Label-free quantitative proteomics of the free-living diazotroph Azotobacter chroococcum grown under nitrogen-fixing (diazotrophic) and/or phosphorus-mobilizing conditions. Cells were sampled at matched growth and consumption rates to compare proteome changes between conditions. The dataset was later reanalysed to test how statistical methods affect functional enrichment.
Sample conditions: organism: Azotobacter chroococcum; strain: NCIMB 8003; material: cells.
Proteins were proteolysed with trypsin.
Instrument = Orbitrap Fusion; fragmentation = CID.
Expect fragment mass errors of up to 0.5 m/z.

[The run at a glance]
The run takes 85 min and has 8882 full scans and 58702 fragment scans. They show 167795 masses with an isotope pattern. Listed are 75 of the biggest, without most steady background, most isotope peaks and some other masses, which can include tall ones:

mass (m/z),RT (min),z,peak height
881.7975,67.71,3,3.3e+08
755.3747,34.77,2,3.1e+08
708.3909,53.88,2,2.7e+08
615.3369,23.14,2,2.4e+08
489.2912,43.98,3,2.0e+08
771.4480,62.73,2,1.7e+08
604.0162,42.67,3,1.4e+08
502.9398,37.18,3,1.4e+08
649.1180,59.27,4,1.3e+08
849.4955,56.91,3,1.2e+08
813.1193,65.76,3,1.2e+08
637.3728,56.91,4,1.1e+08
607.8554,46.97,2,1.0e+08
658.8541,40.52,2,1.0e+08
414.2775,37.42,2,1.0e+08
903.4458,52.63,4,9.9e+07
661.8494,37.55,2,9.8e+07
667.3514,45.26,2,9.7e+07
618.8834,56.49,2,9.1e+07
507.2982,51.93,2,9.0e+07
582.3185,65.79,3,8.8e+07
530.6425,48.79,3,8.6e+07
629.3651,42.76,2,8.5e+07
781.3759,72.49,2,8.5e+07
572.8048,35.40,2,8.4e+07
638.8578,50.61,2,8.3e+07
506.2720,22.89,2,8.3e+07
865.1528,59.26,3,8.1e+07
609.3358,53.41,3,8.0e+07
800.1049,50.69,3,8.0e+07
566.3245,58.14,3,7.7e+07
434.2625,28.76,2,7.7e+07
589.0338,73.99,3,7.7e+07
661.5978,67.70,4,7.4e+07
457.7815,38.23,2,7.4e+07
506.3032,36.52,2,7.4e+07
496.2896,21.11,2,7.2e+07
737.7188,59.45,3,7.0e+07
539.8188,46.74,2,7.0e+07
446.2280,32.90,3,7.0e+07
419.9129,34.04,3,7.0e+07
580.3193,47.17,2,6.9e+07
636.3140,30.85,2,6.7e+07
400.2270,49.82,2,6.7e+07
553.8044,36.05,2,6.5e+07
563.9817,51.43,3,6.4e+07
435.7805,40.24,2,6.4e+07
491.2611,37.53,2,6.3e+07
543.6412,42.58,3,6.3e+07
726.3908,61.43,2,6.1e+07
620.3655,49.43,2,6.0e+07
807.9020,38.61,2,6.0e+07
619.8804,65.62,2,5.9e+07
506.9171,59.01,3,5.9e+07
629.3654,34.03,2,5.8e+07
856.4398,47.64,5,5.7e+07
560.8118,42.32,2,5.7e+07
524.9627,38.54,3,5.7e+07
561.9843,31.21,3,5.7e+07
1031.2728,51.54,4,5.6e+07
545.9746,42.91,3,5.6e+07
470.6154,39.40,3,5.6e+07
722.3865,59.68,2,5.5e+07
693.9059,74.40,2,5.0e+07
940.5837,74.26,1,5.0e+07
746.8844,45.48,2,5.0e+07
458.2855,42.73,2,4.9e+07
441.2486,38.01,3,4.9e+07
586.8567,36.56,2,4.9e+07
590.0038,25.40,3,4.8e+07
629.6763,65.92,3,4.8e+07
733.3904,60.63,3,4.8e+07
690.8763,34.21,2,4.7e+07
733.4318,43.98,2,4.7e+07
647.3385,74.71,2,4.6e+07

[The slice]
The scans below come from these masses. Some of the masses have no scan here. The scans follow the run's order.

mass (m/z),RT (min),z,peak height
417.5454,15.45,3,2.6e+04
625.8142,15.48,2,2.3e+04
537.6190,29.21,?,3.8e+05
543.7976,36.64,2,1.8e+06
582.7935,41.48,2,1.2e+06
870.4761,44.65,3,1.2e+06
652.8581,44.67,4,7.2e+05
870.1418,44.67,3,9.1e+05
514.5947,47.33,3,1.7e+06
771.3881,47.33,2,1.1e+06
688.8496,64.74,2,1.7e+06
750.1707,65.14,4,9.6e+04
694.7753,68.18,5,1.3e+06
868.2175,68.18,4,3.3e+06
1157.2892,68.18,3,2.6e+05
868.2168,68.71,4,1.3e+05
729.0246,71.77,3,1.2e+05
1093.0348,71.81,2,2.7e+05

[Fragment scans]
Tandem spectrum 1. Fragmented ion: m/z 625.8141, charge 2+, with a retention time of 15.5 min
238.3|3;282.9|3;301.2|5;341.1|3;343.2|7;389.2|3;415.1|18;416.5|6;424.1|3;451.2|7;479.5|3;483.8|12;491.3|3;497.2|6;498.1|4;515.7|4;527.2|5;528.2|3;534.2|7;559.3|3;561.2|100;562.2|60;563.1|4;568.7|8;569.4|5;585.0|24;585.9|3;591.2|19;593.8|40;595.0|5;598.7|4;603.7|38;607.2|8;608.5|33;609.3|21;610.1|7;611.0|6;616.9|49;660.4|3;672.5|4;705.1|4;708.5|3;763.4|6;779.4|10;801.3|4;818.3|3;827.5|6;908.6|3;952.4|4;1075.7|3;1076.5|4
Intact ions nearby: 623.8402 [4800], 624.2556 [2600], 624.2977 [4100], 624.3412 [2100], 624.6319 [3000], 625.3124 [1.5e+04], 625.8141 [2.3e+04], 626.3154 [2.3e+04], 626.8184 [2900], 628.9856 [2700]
Call: GTQHHVTM(ox)PAR (0.90)
Annotated peaks: {"y3": 343.2, "b4": 424.1, "b5": 561.2, "y5": 591.2, "prec-H2O^2": 616.9, "b6": 660.4, "y7": 827.5, "b10": 1076.5}

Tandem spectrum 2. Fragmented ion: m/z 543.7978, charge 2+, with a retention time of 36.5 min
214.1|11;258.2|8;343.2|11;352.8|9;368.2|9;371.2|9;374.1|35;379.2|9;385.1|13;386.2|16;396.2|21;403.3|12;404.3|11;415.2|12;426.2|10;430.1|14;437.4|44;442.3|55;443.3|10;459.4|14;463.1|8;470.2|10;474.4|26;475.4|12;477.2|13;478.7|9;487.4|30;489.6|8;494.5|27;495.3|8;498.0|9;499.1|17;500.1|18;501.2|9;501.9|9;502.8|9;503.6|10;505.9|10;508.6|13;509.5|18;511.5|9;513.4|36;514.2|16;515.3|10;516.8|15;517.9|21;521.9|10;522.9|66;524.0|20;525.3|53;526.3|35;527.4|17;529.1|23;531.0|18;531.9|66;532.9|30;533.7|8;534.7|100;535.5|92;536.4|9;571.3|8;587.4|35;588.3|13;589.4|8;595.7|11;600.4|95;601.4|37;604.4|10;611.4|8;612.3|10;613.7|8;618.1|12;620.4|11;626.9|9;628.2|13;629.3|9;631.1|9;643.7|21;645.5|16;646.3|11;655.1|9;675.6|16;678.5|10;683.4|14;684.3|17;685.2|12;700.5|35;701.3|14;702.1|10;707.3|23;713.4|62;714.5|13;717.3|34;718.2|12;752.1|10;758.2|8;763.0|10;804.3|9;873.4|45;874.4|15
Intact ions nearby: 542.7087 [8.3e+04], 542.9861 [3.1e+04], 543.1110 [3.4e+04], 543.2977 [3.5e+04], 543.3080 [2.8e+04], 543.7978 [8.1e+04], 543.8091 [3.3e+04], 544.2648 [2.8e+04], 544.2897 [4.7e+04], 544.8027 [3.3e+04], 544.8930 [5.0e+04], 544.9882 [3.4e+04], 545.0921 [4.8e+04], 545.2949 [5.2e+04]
Call: VNC(cam)ISAGPIR (0.99)
Annotated peaks: {"b2": 214.1, "b3": 374.1, "y8^2": 437.4, "y4": 442.3, "y4 13C": 443.3, "b4-NH3": 470.2, "b4": 487.4, "y5": 513.4, "y5 13C": 514.2, "prec-H2O^2": 534.7, "y6": 600.4, "y6 13C": 601.4, "b6": 645.5, "b7-H2O": 684.3, "y7": 713.4, "y7 13C": 714.5, "y8": 873.4, "y8 13C": 874.4}

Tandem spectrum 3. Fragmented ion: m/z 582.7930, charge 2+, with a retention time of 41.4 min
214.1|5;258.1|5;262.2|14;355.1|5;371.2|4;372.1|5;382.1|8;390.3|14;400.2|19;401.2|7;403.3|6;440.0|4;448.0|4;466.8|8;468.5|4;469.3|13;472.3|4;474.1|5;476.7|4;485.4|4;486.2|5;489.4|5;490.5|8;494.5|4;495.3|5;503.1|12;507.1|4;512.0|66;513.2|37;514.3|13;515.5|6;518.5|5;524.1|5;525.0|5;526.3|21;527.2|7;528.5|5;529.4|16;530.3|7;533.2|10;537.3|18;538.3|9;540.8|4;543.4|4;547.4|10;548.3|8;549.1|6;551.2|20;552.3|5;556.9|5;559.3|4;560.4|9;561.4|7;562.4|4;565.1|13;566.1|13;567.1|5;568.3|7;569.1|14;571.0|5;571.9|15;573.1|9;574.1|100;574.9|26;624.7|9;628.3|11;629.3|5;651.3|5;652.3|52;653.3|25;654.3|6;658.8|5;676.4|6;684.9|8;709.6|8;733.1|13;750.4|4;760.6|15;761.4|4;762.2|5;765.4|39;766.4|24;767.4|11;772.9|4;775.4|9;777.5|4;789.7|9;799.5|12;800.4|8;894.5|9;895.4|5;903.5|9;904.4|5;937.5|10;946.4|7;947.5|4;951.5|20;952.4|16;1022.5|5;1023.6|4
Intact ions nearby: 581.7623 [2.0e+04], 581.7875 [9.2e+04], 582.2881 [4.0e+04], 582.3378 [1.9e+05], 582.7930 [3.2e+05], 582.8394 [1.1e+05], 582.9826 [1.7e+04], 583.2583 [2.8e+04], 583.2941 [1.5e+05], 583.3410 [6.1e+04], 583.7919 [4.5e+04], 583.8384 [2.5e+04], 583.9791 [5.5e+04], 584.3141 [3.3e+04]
Call: AAAGELDFQSR (0.99)
Annotated peaks: {"b3": 214.1, "y2": 262.2, "b5-H2O": 382.1, "y3": 390.3, "b5": 400.2, "b5 13C": 401.2, "b6-H2O": 495.3, "y9^2": 512.0, "y4": 537.3, "y10^2": 547.4, "prec-H2O^2": 574.1, "b7": 628.3, "b7 13C": 629.3, "y5": 652.3, "y5 13C": 653.3, "y6": 765.4, "y6 13C": 766.4, "b8": 775.4, "y7": 894.5, "y7 13C": 895.4, "b9": 903.5, "b9 13C": 904.4, "y8": 951.5, "y9": 1022.5, "y9 13C": 1023.6}

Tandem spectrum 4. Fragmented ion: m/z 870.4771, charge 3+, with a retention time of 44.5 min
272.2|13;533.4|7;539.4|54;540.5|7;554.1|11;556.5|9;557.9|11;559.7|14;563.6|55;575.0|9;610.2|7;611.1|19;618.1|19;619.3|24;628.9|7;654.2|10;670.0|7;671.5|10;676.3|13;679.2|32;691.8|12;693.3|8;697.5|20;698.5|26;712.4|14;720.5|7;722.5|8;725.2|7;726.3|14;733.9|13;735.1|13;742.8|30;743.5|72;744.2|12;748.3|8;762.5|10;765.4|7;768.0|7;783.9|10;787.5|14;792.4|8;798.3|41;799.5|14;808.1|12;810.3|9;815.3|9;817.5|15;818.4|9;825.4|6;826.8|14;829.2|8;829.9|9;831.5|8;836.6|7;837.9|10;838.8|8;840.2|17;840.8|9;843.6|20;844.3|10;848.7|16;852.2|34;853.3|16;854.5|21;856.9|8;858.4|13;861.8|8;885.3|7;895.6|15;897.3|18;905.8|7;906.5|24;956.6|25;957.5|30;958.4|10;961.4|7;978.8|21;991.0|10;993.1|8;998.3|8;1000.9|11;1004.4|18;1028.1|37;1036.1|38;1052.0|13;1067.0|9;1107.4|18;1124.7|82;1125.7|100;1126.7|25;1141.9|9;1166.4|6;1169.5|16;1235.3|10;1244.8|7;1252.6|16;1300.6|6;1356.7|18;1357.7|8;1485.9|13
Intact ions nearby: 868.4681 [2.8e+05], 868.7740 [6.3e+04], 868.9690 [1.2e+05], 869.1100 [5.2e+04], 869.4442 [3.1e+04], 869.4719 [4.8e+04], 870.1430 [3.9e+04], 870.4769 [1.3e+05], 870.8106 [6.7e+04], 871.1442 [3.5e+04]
Call: TEKPMKVVDN(deam)TLQPASATSAPAVPR (0.60); alternatively TEKPMKVVDNTLQPASATSAPAVPR isolated at M+1 (0.25)
Either deamidation, or the instrument picked a heavier isotope.
Annotated peaks (top candidate): {"y2": 272.2, "y5": 539.4, "y5 13C": 540.5, "b12^2": 679.2, "y7": 697.5, "y15-H2O^2": 725.2, "y15^2": 733.9, "b13^2": 743.5, "b17^2": 906.5, "y10": 956.6, "b20^2": 1036.1, "y12": 1124.7, "b11": 1244.8, "y13": 1252.6, "b13": 1485.9}

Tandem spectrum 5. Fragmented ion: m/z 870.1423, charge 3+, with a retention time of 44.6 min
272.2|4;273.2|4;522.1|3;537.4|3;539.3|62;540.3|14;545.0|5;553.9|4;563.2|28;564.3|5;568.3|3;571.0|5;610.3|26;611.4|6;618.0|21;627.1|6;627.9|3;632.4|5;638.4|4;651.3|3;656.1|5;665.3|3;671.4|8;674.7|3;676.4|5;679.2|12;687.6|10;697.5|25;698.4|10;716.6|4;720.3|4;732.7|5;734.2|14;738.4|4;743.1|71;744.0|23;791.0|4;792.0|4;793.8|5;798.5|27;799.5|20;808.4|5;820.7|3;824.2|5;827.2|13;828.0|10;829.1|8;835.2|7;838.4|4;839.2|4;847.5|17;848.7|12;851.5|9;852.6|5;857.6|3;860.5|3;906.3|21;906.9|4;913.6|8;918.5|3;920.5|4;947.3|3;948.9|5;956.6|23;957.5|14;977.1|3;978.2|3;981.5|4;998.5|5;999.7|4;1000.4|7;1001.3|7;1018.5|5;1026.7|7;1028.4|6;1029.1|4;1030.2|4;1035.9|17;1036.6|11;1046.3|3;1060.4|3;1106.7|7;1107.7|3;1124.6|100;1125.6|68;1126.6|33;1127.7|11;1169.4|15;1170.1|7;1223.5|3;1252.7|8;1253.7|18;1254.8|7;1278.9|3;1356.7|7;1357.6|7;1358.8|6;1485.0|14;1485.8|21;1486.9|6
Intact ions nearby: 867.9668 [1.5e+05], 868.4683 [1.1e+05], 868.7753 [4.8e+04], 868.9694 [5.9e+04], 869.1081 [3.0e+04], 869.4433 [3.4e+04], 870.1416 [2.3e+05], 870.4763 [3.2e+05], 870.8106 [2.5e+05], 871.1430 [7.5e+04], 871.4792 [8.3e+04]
Call: TEKPMKVVDNTLQPASATSAPAVPR (0.99)
Annotated peaks: {"y2": 272.2, "y5": 539.3, "y5 13C": 540.3, "y12^2": 563.2, "y6": 610.3, "y6 13C": 611.4, "y13-H2O^2": 618.0, "y13^2": 627.1, "b12^2": 679.2, "y7": 697.5, "y7 13C": 698.4, "y15^2 or b13-H2O^2": 734.2, "b13^2": 743.1, "y16^2": 791.0, "y8": 798.5, "b15^2": 827.2, "y9-H2O": 851.5, "b17^2": 906.3, "b8": 913.6, "y10": 956.6, "y10 13C": 957.5, "b20^2": 1035.9, "y12": 1124.6, "b23^2": 1169.4, "y13": 1252.7, "b12": 1356.7, "b12 13C": 1357.6, "b13": 1485.0}

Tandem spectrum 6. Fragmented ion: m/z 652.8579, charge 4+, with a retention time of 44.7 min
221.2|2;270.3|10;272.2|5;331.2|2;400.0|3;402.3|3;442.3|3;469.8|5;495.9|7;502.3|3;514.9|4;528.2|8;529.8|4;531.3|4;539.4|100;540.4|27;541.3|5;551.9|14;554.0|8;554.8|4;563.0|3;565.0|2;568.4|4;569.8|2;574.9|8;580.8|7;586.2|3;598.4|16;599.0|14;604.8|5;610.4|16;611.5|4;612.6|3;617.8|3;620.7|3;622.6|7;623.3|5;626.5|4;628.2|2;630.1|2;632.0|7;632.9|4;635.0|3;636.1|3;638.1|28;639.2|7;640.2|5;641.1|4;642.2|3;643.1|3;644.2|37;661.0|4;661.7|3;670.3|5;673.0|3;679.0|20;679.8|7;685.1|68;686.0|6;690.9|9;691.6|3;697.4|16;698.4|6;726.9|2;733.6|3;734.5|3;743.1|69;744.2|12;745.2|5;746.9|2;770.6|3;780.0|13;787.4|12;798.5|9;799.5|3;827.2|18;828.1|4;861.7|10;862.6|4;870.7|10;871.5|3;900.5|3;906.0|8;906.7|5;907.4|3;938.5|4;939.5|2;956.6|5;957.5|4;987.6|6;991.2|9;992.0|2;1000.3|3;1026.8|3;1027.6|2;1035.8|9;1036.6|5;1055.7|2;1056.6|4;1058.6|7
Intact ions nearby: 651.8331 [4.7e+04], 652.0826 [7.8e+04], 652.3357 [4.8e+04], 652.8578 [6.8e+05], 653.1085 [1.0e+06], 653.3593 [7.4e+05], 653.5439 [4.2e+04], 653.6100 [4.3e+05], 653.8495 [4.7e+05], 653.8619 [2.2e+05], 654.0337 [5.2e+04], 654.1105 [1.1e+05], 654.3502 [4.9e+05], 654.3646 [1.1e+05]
Same neutral mass as scan 5, at another charge and at about the same time. Recurring here: that scan's b15^2, b17^2, b20^2, y2, y5, y6, y7 and y8.
Call: TEKPMKVVDNTLQPASATSAPAVPR (0.99)
Annotated peaks: {"y5^2": 270.3, "y2": 272.2, "y4": 442.3, "b14^3": 528.2, "y5": 539.4, "y5 13C": 540.4, "b15^3": 551.9, "y12-H2O^2": 554.0, "y6": 610.4, "y6 13C": 611.5, "b18^3": 638.1, "b12^2": 679.0, "b20^3": 690.9, "y7": 697.4, "b13^2": 743.1, "b23^3": 780.0, "y8": 798.5, "y8 13C": 799.5, "b15^2": 827.2, "b16-H2O^2": 861.7, "b16^2": 870.7, "b17^2": 906.0, "b19-H2O^2": 991.2, "y11": 1027.6, "b20^2": 1035.8}

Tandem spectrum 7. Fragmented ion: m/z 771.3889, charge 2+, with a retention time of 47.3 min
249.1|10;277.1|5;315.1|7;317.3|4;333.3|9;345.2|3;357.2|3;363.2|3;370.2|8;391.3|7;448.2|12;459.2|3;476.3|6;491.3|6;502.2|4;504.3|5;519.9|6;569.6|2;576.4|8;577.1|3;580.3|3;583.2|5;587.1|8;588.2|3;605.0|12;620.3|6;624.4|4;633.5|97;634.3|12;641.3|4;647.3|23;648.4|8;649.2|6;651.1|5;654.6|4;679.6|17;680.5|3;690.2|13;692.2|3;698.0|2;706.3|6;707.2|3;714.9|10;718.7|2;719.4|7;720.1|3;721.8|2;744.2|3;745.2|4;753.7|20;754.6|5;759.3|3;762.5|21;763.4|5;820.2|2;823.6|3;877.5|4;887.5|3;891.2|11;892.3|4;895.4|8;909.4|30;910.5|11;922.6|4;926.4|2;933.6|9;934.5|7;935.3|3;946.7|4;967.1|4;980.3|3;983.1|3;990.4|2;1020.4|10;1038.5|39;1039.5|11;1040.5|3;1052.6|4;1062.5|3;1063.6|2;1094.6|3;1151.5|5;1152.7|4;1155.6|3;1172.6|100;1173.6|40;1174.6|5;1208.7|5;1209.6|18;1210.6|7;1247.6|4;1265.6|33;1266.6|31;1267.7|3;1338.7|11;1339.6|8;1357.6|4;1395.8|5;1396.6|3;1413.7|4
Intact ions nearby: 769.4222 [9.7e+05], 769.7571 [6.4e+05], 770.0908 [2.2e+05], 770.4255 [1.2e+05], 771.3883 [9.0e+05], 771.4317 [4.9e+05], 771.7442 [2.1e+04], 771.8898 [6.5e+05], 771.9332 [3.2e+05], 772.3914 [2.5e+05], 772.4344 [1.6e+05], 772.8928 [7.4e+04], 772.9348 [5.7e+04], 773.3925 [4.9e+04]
Call: YIGGLEFDAKDEGK (0.99)
Annotated peaks: {"a2": 249.1, "b2": 277.1, "y3": 333.3, "a4": 363.2, "b4": 391.3, "y4": 448.2, "a5": 476.3, "b5": 504.3, "y5": 576.4, "y11^2": 605.0, "y12^2 or b6": 633.5, "y6": 647.3, "y6 13C": 648.4, "y13^2": 690.2, "b8-H2O": 877.5, "b8": 895.4, "y8": 909.4, "y8 13C": 910.5, "y9": 1038.5, "y9 13C": 1039.5, "b10": 1094.6, "y10": 1151.5, "y10 13C": 1152.7, "y11": 1208.7, "b11": 1209.6, "b11 13C": 1210.6, "y12-H2O": 1247.6, "y12": 1265.6, "y12 13C": 1266.6, "b12": 1338.7, "b12 13C": 1339.6, "b13": 1395.8, "b13 13C": 1396.6}

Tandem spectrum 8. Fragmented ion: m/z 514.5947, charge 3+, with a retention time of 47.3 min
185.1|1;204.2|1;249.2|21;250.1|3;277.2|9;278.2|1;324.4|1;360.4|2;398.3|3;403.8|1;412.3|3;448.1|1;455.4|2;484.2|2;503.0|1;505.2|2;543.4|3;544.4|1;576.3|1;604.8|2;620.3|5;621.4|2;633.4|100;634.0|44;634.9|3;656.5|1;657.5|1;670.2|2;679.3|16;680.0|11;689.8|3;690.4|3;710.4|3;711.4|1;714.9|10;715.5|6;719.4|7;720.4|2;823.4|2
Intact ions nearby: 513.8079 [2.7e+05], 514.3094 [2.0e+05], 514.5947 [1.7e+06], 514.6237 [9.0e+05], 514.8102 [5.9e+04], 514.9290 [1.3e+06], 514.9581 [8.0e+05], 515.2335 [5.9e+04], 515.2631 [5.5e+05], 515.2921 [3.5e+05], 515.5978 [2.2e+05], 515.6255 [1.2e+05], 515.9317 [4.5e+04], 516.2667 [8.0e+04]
Call: YIGGLEFDAKDEGK (0.99)
Annotated peaks: {"a2": 249.2, "b2": 277.2, "b6 or y12^2": 633.4}

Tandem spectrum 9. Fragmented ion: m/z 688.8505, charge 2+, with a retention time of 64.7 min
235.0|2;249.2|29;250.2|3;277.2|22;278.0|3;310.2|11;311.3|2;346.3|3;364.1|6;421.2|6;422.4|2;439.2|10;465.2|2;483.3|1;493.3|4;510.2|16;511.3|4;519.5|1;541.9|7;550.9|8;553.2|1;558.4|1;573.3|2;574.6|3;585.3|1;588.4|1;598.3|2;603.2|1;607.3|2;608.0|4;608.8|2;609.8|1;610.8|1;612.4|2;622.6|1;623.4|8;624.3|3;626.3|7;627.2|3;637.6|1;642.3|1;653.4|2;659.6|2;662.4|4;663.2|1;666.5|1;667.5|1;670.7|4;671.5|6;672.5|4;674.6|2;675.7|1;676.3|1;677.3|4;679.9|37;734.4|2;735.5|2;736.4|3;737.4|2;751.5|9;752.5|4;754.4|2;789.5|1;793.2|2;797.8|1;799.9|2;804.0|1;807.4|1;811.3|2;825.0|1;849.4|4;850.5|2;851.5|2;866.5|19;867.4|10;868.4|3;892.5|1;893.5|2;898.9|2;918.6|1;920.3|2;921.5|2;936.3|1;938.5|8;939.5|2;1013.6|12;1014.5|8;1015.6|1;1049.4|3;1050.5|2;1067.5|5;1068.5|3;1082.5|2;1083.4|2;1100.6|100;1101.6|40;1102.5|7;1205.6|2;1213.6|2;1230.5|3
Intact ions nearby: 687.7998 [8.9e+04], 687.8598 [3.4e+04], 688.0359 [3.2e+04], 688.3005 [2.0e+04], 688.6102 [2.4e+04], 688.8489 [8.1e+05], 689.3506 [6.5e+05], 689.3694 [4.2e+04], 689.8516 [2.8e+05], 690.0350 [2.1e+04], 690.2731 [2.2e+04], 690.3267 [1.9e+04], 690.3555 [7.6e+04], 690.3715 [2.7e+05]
Call: YLSFDQIAEYK (0.99)
Annotated peaks: {"a2": 249.2, "b2": 277.2, "y2": 310.2, "b3-H2O": 346.3, "b3": 364.1, "y3-H2O": 421.2, "y3-H2O 13C": 422.4, "y3": 439.2, "y4": 510.2, "b4": 511.3, "y9^2": 550.9, "y10^2": 607.3, "y5": 623.4, "y5 13C": 624.3, "b5": 626.3, "b5 13C": 627.2, "prec-H2O^2": 679.9, "b6-H2O": 736.4, "y6": 751.5, "y6 13C": 752.5, "b6": 754.4, "y7": 866.5, "b8": 938.5, "b8 13C": 939.5, "y8": 1013.6, "y8 13C": 1014.5, "b9": 1067.5, "b9 13C": 1068.5, "y9-H2O": 1082.5, "y9-H2O 13C": 1083.4, "y9": 1100.6, "y9 13C": 1101.6, "b10": 1230.5}

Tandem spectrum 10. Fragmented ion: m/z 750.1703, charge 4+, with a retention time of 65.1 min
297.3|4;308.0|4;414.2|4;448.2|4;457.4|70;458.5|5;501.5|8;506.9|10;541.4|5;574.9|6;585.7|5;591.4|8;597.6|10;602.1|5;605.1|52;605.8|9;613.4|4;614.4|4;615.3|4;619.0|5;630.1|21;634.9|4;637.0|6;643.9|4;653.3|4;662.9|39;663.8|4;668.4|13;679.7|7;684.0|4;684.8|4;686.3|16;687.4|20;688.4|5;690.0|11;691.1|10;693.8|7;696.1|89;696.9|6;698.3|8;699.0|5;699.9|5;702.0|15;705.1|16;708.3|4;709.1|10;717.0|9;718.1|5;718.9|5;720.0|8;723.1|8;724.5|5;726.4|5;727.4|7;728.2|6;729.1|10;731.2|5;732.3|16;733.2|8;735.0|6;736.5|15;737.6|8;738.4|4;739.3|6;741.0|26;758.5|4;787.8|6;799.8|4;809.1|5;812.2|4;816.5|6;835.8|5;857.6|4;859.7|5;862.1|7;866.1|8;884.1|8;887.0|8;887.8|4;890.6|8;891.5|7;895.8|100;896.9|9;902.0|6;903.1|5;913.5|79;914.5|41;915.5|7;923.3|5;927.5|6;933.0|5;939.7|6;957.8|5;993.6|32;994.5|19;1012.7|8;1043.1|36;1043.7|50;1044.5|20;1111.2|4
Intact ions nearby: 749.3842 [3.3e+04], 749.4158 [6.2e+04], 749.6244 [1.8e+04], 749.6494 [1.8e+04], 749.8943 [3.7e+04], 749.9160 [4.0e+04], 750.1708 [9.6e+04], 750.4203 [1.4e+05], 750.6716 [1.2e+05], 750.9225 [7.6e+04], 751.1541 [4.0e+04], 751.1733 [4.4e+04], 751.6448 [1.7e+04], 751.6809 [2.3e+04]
Call: IVHADREFDKLAPPSIPVVPEWSPVAK (0.99)
Annotated peaks: {"y4": 414.2, "y8^2": 457.4, "y9^2": 506.9, "y11^2": 605.1, "b11^2 or b18^3": 662.9, "y6": 687.4, "y6 13C": 688.4, "b19^3 or y13-H2O^2": 696.1, "y13^2": 705.1, "y7": 816.5, "b16^2": 895.8, "y8": 913.5, "y8 13C": 914.5, "b18^2": 993.6, "y9": 1012.7, "b19^2": 1043.1}

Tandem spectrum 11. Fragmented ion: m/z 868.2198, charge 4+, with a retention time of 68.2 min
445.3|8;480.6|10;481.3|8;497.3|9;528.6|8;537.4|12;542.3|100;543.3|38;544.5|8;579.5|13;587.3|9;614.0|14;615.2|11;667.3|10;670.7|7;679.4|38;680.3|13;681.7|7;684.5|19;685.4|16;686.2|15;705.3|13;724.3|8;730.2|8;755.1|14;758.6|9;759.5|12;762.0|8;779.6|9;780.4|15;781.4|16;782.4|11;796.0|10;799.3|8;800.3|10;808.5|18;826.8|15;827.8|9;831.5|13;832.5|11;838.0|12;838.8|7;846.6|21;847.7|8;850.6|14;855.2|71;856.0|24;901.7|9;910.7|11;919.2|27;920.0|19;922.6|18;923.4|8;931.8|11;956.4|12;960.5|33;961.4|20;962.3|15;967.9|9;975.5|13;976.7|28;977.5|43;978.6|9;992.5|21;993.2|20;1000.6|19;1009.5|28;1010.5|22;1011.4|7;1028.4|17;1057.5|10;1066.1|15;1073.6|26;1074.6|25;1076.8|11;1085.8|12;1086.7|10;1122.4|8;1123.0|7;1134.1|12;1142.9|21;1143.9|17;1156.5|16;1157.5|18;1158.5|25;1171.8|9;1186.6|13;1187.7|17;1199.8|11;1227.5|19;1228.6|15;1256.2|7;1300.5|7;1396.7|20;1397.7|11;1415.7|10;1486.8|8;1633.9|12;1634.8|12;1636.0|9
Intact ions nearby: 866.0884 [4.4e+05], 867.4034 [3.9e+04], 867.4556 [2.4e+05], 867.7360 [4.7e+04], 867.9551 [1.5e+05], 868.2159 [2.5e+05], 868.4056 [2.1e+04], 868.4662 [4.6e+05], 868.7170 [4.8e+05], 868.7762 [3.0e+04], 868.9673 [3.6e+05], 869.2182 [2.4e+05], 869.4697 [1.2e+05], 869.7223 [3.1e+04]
Call: RAVAGTQFEILNDAFKGPTLIAFSNEHPGAAAR (0.99)
Annotated peaks: {"y5": 445.3, "b10^2": 537.4, "y6": 542.3, "y6 13C": 543.3, "y7": 679.4, "y7 13C": 680.3, "b7": 684.5, "y21^3": 724.3, "y8": 808.5, "y16^2": 826.8, "b8": 831.5, "y17^2": 855.2, "y18^2": 919.2, "y9": 922.6, "y9 13C": 923.4, "b9": 960.5, "b9 13C": 961.4, "y10-NH3 or y19^2": 992.5, "y10": 1009.5, "y10 13C": 1010.5, "y20^2 or b29^3": 1028.4, "b10": 1073.6, "y21^2": 1085.8, "b21^2": 1122.4, "y22^2": 1142.9, "y11": 1156.5, "b11": 1186.6, "y12": 1227.5, "y12 13C": 1228.6, "b13": 1415.7, "b14": 1486.8, "b15": 1633.9, "b15 13C": 1634.8}

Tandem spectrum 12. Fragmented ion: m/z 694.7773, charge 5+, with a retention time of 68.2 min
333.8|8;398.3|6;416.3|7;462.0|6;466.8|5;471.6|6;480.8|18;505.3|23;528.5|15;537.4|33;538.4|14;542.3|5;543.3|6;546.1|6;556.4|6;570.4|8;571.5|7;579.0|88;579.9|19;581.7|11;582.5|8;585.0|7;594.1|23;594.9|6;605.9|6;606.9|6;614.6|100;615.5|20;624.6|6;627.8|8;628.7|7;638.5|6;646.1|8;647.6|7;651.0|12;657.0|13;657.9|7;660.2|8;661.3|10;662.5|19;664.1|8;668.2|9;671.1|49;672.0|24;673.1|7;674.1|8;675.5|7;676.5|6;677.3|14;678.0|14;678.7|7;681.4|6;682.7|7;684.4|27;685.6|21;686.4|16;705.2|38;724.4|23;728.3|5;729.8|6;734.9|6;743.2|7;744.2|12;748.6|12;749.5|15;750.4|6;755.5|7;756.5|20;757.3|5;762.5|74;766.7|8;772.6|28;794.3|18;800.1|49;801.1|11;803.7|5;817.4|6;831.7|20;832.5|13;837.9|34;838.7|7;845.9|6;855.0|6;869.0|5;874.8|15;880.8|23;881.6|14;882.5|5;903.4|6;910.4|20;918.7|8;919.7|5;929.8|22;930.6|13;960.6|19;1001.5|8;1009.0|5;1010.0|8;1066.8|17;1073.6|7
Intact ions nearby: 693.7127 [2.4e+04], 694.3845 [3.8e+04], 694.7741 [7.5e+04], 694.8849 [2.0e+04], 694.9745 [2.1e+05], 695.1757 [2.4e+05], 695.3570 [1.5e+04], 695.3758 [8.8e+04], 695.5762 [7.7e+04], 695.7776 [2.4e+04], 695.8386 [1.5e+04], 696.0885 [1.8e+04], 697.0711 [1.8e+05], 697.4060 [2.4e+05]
Same neutral mass as scan 11, at another charge and at about the same time. Recurring here: that scan's b7, b8, b9, b10, b10^2, y6 and y21^3.
Call: RAVAGTQFEILNDAFKGPTLIAFSNEHPGAAAR (0.99)
Annotated peaks: {"b4": 398.3, "b10^2": 537.4, "y6": 542.3, "b6": 556.4, "y11^2": 579.0, "b11^2": 594.1, "y12^2": 614.6, "b12^2": 651.0, "y13^2": 671.1, "b7": 684.4, "y21^3": 724.4, "b14^2": 744.2, "y22^3": 762.5, "y23^3": 800.1, "b8": 831.7, "y24^3": 837.9, "y25^3": 880.8, "b17^2 or y18-H2O^2": 910.4, "y26^3": 929.8, "b9": 960.6, "b10": 1073.6}

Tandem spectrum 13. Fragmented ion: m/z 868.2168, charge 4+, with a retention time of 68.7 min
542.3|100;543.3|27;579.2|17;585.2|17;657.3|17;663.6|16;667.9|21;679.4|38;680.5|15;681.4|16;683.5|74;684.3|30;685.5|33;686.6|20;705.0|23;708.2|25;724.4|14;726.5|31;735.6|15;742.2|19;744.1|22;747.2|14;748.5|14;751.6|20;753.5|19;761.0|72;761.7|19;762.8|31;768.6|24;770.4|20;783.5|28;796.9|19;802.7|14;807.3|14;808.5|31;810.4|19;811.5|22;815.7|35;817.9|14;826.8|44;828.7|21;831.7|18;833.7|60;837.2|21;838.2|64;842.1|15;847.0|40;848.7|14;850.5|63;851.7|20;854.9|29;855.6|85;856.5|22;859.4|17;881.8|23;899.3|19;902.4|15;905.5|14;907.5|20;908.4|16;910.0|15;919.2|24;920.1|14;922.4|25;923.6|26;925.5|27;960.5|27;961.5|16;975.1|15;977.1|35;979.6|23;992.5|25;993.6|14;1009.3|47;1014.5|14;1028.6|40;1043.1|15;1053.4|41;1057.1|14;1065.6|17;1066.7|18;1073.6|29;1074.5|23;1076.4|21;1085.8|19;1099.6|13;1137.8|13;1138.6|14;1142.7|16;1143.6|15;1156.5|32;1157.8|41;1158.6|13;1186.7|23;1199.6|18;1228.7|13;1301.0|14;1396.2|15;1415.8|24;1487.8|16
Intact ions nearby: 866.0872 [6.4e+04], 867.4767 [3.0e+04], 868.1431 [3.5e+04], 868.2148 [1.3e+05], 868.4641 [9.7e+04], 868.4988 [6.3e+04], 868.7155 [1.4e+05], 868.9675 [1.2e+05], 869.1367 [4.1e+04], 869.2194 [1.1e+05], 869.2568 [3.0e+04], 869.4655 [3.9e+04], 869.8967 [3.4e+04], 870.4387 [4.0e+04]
The same precursor as scan 11. Shared peaks include scan 11's y8, y9, y11, y16^2, y17^2, y18^2, y21^2 and y22^2.
Call: RAVAGTQFEILNDAFKGPTLIAFSNEHPGAAAR (0.99)
Annotated peaks: {"y6": 542.3, "y6 13C": 543.3, "y7": 679.4, "y7 13C": 680.5, "b14^2": 744.1, "y8": 808.5, "y16^2": 826.8, "b24^3": 850.5, "y17^2": 854.9, "b16^2": 881.8, "b17^2 or y18-H2O^2": 910.0, "y18^2": 919.2, "y9": 922.4, "b9": 960.5, "b9 13C": 961.5, "b27^3": 977.1, "y19^2 or y10-NH3": 992.5, "y10 or b19^2": 1009.3, "b20^2": 1065.6, "b10": 1073.6, "b10 13C": 1074.5, "y21^2": 1085.8, "y22^2": 1142.7, "y11": 1156.5, "b22^2": 1157.8, "b11": 1186.7, "b26^2": 1396.2, "b13": 1415.8}

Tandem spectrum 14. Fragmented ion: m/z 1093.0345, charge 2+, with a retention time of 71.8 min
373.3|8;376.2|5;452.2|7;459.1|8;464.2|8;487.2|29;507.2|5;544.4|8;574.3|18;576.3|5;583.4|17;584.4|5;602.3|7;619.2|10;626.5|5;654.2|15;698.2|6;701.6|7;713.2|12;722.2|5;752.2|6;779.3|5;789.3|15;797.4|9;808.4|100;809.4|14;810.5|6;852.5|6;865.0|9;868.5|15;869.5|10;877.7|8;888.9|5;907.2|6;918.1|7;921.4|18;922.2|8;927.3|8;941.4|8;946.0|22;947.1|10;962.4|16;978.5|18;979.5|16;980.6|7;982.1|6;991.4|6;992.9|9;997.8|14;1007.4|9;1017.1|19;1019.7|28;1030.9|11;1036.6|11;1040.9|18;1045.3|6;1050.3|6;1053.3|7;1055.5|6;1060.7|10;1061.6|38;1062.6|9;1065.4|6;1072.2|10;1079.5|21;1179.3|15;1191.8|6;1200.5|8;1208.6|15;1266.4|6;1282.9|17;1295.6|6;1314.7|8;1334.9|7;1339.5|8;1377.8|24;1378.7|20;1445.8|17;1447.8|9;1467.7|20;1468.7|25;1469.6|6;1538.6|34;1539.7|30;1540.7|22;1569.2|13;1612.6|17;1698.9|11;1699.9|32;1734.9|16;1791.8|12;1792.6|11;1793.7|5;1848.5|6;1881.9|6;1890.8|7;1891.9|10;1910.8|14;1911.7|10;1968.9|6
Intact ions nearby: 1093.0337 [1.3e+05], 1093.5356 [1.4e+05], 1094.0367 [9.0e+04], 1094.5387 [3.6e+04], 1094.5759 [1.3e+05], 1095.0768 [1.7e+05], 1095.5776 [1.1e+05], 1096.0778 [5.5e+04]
Call: FM(ox)VGPVAC(cam)EVTGISFSPDQK (0.99)
Annotated peaks: {"y3-NH3": 373.3, "b3-H2O": 376.2, "y4": 487.2, "y5": 574.3, "y7": 808.4, "y7 13C": 809.4, "y8": 921.4, "y18^2": 946.0, "y9": 978.5, "b9": 1007.4, "y19^2": 1019.7, "y10-H2O": 1061.6, "y10-H2O 13C": 1062.6, "y10": 1079.5, "b13": 1377.8, "b13 13C": 1378.7, "y13": 1467.7, "y14": 1538.6, "y14 13C": 1539.7, "b16": 1698.9, "y16": 1734.9, "y17": 1791.8, "y18": 1890.8, "y18 13C": 1891.9, "b18": 1910.8, "b18 13C": 1911.7}

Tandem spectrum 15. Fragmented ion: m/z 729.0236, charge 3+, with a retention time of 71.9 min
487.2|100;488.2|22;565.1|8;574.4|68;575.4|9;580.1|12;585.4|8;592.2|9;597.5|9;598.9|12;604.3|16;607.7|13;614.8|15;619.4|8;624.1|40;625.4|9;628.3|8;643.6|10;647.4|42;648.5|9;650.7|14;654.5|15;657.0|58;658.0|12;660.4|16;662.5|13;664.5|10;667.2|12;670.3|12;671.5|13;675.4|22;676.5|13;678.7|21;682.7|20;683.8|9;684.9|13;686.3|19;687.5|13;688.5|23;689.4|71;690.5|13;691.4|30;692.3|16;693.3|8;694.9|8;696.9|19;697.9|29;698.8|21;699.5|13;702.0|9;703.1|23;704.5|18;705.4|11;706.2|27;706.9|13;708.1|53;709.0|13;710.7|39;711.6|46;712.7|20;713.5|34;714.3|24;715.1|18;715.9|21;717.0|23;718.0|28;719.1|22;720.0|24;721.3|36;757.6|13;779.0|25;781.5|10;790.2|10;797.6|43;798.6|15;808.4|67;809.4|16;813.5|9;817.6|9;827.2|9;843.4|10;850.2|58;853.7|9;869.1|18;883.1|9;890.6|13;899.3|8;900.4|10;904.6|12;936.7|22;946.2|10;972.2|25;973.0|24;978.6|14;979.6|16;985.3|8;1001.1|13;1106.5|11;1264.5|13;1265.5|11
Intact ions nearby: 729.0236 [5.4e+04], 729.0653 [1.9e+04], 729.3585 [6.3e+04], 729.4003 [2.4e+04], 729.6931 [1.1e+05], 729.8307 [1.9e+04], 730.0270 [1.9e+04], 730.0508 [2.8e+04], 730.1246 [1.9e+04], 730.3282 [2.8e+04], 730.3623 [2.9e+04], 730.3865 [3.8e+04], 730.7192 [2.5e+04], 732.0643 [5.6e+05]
Same neutral mass as scan 14, in a different charge state and at about the same time. Recurring here: that scan's y4, y5, y7, y9 and y18^2.
Call: FM(ox)VGPVAC(cam)EVTGISFSPDQK (0.99)
Annotated peaks: {"y4": 487.2, "y4 13C": 488.2, "y5": 574.4, "y5 13C": 575.4, "b11^2": 604.3, "b12-H2O^2": 624.1, "b6": 647.4, "b6 13C": 648.5, "y12^2": 654.5, "b13^2": 689.4, "y6": 721.3, "b15-H2O^2": 797.6, "y7": 808.4, "y7 13C": 809.4, "b16^2": 850.2, "y18^2": 946.2, "y9": 978.6, "b10": 1106.5, "b12": 1264.5, "b12 13C": 1265.5}

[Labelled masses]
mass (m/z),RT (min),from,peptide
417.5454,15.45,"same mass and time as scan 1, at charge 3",GTQHHVTM(ox)PAR
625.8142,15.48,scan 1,GTQHHVTM(ox)PAR
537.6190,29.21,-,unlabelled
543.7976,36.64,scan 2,VNC(cam)ISAGPIR
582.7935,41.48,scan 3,AAAGELDFQSR
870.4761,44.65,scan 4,TEKPMKVVDN(deam)TLQPASATSAPAVPR (uncertain)
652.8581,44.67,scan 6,TEKPMKVVDNTLQPASATSAPAVPR
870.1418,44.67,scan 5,TEKPMKVVDNTLQPASATSAPAVPR
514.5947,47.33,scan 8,YIGGLEFDAKDEGK
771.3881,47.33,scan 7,YIGGLEFDAKDEGK
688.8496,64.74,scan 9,YLSFDQIAEYK
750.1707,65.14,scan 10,IVHADREFDKLAPPSIPVVPEWSPVAK
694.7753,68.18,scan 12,RAVAGTQFEILNDAFKGPTLIAFSNEHPGAAAR
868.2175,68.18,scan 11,RAVAGTQFEILNDAFKGPTLIAFSNEHPGAAAR
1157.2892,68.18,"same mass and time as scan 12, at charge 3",RAVAGTQFEILNDAFKGPTLIAFSNEHPGAAAR
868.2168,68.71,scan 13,RAVAGTQFEILNDAFKGPTLIAFSNEHPGAAAR
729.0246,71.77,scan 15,FM(ox)VGPVAC(cam)EVTGISFSPDQK
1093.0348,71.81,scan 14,FM(ox)VGPVAC(cam)EVTGISFSPDQK